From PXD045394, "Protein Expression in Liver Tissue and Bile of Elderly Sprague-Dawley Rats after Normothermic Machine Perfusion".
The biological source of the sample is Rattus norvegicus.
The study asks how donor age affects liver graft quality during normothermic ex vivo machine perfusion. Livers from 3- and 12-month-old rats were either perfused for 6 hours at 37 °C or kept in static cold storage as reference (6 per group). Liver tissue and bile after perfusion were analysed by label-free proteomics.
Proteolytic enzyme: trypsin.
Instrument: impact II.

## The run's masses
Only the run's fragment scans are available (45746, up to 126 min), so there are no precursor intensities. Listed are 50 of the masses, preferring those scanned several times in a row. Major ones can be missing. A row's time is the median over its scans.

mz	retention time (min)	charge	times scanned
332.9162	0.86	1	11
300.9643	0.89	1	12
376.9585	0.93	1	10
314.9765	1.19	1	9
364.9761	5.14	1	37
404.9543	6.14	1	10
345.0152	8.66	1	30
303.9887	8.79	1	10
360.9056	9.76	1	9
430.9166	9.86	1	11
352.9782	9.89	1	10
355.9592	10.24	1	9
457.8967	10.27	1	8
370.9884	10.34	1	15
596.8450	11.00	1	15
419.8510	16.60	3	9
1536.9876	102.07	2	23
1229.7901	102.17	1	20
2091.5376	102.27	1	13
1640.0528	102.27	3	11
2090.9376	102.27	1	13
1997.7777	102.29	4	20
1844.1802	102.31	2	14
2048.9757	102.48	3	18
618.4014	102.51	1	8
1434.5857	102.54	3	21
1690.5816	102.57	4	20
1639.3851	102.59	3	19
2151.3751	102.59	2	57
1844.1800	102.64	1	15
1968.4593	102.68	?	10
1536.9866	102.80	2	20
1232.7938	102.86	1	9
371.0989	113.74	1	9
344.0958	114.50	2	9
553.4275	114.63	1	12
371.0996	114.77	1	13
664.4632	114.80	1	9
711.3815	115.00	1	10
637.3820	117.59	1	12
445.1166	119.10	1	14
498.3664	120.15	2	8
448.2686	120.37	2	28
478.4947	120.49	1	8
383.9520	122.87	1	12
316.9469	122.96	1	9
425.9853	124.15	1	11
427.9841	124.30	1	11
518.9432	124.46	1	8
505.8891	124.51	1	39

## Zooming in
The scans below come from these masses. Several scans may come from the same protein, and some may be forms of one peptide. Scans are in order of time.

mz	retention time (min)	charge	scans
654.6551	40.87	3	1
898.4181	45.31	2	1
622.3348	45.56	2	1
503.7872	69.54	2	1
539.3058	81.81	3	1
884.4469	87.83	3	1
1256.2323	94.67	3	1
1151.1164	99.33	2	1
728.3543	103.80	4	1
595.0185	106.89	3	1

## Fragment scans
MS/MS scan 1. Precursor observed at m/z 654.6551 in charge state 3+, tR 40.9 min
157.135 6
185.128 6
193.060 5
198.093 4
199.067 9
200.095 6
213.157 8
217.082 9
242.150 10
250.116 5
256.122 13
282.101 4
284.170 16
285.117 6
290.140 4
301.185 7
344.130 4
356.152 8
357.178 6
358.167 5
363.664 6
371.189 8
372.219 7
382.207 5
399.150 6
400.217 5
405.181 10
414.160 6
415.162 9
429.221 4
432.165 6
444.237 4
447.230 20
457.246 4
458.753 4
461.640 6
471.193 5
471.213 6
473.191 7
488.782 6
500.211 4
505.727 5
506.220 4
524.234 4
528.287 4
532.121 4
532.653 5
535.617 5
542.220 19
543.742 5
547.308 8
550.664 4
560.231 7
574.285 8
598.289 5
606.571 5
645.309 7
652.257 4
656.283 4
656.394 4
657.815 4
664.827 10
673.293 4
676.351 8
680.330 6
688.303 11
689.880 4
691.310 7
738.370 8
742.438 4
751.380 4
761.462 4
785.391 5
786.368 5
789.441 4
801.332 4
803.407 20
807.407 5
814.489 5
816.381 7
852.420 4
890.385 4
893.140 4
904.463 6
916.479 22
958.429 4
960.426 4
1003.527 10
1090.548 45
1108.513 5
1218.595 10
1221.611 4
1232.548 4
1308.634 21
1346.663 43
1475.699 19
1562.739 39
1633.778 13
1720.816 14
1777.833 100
Candidate: AIGSASEGAQSSLQEVYHK, high
From: Proteasome subunit alpha type-5 (Psma5, P34064)
Assigned peaks: 157.135 a2+; 185.128 b2+; 217.082 internal-SE; 242.150 b3+; 284.170 y2+; 357.178 internal-QEV; 371.189 internal-LQE; 382.207 b5-H2O+; 400.217 b5+; 429.221 y3-H2O+; 447.230 y3+; 458.753 y7++; 528.287 y4-H2O+; 598.289 b7-H2O+; 664.827 y12-H2O++; 738.370 y13++; 785.391 y6-H2O+; 786.368 y6-NH3+; 803.407 y6+; 916.479 y7+; 1003.527 y8+; 1090.548 y9+; 1218.595 y10+; 1346.663 y12+; 1475.699 y13+; 1562.739 y14+; 1633.778 y15+; 1720.816 y16+; 1777.833 y17+

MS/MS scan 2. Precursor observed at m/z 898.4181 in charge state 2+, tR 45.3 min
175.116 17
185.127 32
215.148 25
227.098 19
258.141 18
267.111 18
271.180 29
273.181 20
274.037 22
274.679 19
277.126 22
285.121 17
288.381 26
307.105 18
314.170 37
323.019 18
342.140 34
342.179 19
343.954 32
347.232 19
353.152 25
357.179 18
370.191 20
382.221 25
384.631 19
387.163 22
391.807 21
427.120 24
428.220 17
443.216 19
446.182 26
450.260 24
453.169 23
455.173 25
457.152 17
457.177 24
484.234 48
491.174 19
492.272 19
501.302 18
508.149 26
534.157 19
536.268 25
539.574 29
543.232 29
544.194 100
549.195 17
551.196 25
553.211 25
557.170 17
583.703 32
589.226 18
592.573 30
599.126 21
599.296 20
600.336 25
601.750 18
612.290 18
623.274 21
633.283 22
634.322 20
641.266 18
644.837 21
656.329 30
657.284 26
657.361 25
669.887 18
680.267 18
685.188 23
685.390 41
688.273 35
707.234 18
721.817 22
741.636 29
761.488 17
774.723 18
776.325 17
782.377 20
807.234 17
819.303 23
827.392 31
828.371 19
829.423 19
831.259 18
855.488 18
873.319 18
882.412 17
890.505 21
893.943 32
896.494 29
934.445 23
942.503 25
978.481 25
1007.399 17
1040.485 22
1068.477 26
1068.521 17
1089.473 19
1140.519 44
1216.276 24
Candidate: LPATSGEPESAVISN(deam)GEH, medium
From: Hydroxymethylglutaryl-CoA synthase, cytoplasmic (Hmgcs1, P17425), if the peptide is right
Assigned peaks: 267.111 y2-H2O+; 285.121 y2+; 342.140 y3+; 544.194 y5+; 656.329 b7+; 657.284 y6+; 827.392 y8+; 882.412 b9+; 1040.485 b11+; 1140.519 y11+

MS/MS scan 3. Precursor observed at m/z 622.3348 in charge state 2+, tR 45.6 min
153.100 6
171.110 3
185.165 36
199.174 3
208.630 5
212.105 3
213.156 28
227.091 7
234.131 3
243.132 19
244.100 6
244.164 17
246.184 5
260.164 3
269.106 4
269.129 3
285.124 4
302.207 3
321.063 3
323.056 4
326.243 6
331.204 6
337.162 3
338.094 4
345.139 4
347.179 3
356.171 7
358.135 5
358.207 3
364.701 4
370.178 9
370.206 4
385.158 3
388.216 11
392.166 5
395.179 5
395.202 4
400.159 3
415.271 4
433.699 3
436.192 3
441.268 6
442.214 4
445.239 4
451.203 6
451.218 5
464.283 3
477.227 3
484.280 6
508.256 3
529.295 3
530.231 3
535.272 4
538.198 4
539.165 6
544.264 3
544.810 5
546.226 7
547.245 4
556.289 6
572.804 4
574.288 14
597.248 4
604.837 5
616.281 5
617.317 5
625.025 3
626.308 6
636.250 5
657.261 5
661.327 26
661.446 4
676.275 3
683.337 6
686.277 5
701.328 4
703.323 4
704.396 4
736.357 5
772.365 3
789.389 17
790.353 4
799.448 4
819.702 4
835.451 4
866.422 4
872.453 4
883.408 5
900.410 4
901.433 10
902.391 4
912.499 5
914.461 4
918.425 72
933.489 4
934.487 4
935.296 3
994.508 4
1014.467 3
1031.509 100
Candidate: LVLDHSFDGLK, medium
From: Rho guanine nucleotide exchange factor 28 (Arhgef28, P0C6P5), if the peptide is right
Assigned peaks: 185.165 a2+; 213.156 b2+; 326.243 b3+; 441.268 b4+; 451.203 y8-NH3++; 900.410 y8-H2O+; 918.425 y8+; 1031.509 y9+

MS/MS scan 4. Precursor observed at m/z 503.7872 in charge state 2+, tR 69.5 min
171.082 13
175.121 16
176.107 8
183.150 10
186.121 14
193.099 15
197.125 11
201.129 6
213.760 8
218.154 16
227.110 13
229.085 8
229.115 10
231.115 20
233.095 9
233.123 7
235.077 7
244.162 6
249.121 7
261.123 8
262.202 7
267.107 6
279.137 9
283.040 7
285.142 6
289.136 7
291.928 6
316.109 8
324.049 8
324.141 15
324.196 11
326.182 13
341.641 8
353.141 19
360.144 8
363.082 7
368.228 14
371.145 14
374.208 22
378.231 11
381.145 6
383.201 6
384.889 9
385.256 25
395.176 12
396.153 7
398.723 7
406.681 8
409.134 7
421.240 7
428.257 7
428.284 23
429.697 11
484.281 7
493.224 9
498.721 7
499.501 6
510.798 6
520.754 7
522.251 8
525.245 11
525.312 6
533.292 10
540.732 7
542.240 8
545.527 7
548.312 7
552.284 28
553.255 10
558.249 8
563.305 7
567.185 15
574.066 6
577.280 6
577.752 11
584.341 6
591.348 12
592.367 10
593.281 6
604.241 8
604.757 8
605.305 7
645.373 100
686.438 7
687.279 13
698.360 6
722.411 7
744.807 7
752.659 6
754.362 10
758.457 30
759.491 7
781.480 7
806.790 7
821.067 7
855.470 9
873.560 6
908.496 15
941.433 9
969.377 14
Candidate: FTLPYPLR, high
From: Very-long-chain (3R)-3-hydroxyacyl-CoA dehydratase (Hacd3, A6J5D7)
Assigned peaks: 175.121 y1+; 231.115 b2-H2O+; 249.121 b2+; 368.228 y3-NH3+; 374.208 internal-LPY; 385.256 y3+; 548.312 y4+; 645.373 y5+; 758.457 y6+

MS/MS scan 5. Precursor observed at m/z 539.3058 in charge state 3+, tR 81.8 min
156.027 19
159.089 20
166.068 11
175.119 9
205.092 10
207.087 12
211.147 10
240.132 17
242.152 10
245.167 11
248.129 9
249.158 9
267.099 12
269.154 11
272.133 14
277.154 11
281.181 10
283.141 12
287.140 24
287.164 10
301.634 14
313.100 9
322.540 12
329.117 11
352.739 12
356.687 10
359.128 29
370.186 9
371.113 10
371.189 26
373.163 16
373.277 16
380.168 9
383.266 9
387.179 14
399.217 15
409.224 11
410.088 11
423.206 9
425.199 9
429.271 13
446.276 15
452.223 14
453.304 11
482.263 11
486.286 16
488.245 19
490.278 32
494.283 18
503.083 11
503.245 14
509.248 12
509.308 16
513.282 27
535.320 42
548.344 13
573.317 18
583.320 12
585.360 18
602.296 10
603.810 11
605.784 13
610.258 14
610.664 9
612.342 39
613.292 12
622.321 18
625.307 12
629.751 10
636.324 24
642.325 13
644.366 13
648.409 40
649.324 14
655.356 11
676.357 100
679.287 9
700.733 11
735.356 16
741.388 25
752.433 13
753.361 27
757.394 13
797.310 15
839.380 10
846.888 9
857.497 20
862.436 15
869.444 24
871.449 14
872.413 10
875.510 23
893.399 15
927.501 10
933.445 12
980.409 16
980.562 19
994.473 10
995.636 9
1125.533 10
Candidate: NREIVEQVIQLFK, fairly high
From: Hydroxylysine kinase (Hykk, A6J4N2)
Assigned peaks: 277.154 y2-NH3+; 494.283 y8-NH3++; 513.282 b4+; 535.320 y4+; 612.342 b5+; 648.409 y5+; 741.388 b6+; 869.444 b7+

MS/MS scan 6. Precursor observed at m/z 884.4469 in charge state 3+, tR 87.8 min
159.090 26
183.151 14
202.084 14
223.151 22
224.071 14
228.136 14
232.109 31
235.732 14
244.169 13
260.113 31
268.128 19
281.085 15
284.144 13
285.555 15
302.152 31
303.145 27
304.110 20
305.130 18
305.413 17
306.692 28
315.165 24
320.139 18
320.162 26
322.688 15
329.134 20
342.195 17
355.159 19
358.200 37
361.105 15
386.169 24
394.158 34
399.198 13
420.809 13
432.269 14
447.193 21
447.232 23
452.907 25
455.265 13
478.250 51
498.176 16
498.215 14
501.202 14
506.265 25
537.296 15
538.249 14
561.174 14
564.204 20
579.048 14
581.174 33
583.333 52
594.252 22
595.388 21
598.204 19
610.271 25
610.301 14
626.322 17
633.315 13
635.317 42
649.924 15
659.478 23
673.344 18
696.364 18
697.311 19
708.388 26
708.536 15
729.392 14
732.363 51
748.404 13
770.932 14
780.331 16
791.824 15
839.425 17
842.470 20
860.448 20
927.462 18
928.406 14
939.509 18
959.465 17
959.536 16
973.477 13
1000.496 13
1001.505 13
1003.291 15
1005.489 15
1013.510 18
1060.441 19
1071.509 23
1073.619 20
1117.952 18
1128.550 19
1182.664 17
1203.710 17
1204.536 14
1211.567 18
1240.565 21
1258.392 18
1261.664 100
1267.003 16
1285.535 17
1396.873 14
Candidate: GDNVYEFHLEFLDLVKPEPAYR, fairly high
From: Very-long-chain (3R)-3-hydroxyacyl-CoA dehydratase (Hacd3, A6J5D7)
Assigned peaks: 386.169 b4+; 506.265 y4+; 538.249 b9++; 594.252 b10-NH3++; 635.317 y5+; 732.363 y6+; 959.536 y8+; 1000.496 b17-NH3++; 1204.536 b10+

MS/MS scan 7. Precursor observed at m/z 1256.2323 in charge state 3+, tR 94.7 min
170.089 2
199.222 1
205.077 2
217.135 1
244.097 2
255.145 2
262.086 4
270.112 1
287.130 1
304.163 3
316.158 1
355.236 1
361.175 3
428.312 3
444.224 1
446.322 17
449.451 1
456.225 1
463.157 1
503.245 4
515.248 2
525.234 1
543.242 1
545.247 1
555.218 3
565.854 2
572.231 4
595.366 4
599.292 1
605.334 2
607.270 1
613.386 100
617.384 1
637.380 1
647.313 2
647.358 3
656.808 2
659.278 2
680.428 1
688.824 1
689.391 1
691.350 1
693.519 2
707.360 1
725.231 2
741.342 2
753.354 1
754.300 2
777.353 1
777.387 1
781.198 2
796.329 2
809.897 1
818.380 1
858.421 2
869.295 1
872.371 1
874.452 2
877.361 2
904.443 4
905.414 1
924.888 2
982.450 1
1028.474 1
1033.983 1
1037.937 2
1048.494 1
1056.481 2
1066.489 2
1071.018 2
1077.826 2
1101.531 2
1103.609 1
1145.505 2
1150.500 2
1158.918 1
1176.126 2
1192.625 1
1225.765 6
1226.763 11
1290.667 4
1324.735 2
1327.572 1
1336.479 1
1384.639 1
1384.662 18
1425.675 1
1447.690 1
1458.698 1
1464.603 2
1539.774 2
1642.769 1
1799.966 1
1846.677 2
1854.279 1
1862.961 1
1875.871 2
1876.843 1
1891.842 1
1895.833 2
Candidate: DAGSYLMMEHVTGALSDLSFGEAPPASQPSLSSEER, low
From: Glycogenin-1 (Gyg1, O08730), if the peptide is right
Assigned peaks: 244.097 b3+; 287.130 y2-NH3+; 304.163 y2+; 607.270 b6+; 659.278 b12-H2O++; 904.443 y8+; 1101.531 y10-H2O+; 1384.662 y13+; 1875.871 y18+; 1891.842 b18+

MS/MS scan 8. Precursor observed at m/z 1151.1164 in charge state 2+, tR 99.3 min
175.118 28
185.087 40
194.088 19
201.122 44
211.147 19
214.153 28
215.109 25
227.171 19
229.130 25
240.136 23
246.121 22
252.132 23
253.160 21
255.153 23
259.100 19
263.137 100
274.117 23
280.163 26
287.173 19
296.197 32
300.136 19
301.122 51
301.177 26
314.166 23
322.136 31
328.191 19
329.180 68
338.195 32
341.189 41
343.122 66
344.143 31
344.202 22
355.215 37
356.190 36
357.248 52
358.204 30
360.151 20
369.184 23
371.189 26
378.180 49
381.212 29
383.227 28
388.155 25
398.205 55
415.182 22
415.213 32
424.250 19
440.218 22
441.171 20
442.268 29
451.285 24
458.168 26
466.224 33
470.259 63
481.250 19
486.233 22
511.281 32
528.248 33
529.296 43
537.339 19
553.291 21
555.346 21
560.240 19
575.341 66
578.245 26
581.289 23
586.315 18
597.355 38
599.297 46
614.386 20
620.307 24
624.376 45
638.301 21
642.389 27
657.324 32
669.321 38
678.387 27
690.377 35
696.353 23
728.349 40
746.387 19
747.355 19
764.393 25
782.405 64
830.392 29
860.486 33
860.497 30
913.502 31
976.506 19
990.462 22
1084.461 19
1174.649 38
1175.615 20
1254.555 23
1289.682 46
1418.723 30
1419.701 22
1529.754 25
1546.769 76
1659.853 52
Candidate: ISLSQLLQEDSLNVADLSSLR, high
From: Proteasome activator complex subunit 2 (Psme2, Q63798)
Assigned peaks: 175.118 y1+; 201.122 b2+; 296.197 b3-H2O+; 329.180 internal-LSQ; 358.204 y3-NH3+; 371.189 internal-LQE; 383.227 b4-H2O+; 442.268 internal-LSQL; 511.281 b5-H2O+; 529.296 b5+; 575.341 y5+; 614.386 a6+; 624.376 b6-H2O+; 642.389 b6+; 690.377 y6+; 860.486 y8+; 1174.649 y11+; 1289.682 y12+; 1418.723 y13+; 1529.754 y14-NH3+; 1546.769 y14+; 1659.853 y15+

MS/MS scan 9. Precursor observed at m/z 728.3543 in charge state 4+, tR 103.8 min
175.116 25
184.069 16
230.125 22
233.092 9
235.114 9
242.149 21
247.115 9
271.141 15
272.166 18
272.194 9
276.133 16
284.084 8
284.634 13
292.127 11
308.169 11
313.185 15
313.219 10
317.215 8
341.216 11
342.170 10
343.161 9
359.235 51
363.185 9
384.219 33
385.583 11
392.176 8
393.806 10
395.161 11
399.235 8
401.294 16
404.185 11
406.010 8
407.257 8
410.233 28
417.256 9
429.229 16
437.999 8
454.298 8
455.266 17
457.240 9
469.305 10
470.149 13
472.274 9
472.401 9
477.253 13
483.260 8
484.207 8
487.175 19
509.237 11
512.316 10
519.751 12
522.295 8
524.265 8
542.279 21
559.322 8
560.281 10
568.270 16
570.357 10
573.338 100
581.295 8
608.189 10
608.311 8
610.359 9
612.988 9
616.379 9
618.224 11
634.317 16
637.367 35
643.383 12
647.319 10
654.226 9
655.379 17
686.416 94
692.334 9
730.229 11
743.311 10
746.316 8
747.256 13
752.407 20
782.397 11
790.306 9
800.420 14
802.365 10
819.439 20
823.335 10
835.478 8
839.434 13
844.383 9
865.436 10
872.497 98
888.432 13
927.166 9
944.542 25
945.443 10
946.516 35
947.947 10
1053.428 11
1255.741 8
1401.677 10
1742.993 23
Candidate: LAQAASLYQFQADANDMEAWLVDALR, fairly high
From: Spectrin beta chain, non-erythrocytic 2 (Sptbn2, Q9QWN8)
Assigned peaks: 175.116 y1+; 271.141 internal-AQA; 313.185 b3+; 359.235 y3+; 384.219 b4+; 399.235 internal-WLV; 455.266 b5+; 457.240 y4-NH3+; 472.274 y8++; 573.338 y5+; 637.367 b7-H2O+; 655.379 b7+; 686.416 y6+; 800.420 b8-H2O+; 872.497 y7+; 946.516 b9+

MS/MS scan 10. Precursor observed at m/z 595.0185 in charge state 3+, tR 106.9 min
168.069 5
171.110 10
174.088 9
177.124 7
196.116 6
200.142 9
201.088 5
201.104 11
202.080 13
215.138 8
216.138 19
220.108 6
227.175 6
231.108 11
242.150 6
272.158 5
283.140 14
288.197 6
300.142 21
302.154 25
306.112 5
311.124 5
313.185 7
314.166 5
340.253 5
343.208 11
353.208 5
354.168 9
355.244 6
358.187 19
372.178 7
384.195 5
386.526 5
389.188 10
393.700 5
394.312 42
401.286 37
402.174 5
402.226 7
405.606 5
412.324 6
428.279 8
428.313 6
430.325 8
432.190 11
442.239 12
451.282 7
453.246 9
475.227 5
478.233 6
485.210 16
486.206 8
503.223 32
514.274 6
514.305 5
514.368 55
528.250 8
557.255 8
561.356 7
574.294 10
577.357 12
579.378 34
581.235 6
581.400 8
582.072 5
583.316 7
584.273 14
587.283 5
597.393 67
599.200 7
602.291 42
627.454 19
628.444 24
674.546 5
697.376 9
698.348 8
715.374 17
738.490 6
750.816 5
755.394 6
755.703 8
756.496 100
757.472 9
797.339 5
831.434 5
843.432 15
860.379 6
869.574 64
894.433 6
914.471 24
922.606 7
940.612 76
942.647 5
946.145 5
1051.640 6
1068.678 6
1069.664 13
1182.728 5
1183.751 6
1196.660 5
Candidate: NSVMAVLQALELLLIR, high
From: N-fatty-acyl-amino acid synthase/hydrolase PM20D1 (Pm20d1, A6IC31)
Assigned peaks: 171.110 internal-AV; 174.088 a2+; 202.080 b2+; 227.175 internal-LL; 242.150 internal-LQ; 283.140 b3-H2O+; 288.197 y2+; 313.185 internal-LQA; 314.166 internal-ALE; 401.286 y3+; 432.190 b4+; 475.227 a5+; 485.210 b5-H2O+; 486.206 b5-NH3+; 503.223 b5+; 514.368 y4+; 574.294 a6+; 584.273 b6-H2O+; 602.291 b6+; 627.454 y5+; 697.376 b7-H2O+; 698.348 b7-NH3+; 715.374 b7+; 738.490 y6-H2O+; 756.496 y6+; 843.432 b8+; 869.574 y7+; 914.471 b9+; 922.606 y8-H2O+; 940.612 y8+; 1051.640 y9-NH3+; 1068.678 y9+

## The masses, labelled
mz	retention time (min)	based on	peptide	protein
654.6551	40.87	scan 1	AIGSASEGAQSSLQEVYHK	Psma5
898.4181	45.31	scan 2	LPATSGEPESAVISN(deam)GEH (uncertain)	Hmgcs1, if the peptide is right
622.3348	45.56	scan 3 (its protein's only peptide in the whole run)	LVLDHSFDGLK (uncertain)	Arhgef28, if the peptide is right (rests on one peptide)
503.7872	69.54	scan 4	FTLPYPLR	Hacd3
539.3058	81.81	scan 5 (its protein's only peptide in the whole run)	NREIVEQVIQLFK	Hykk (rests on one peptide)
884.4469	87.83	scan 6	GDNVYEFHLEFLDLVKPEPAYR	Hacd3
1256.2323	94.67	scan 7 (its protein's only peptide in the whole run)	DAGSYLMMEHVTGALSDLSFGEAPPASQPSLSSEER (uncertain)	Gyg1, if the peptide is right (rests on one peptide)
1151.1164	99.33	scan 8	ISLSQLLQEDSLNVADLSSLR	Psme2
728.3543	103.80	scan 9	LAQAASLYQFQADANDMEAWLVDALR	Sptbn2
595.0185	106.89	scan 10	NSVMAVLQALELLLIR	Pm20d1

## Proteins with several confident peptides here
- Scans 4 and 6: 2 peptides of Very-long-chain (3R)-3-hydroxyacyl-CoA dehydratase (Hacd3, A6J5D7). These scans cover residues 51-72 and 312-319 of its 362 residues.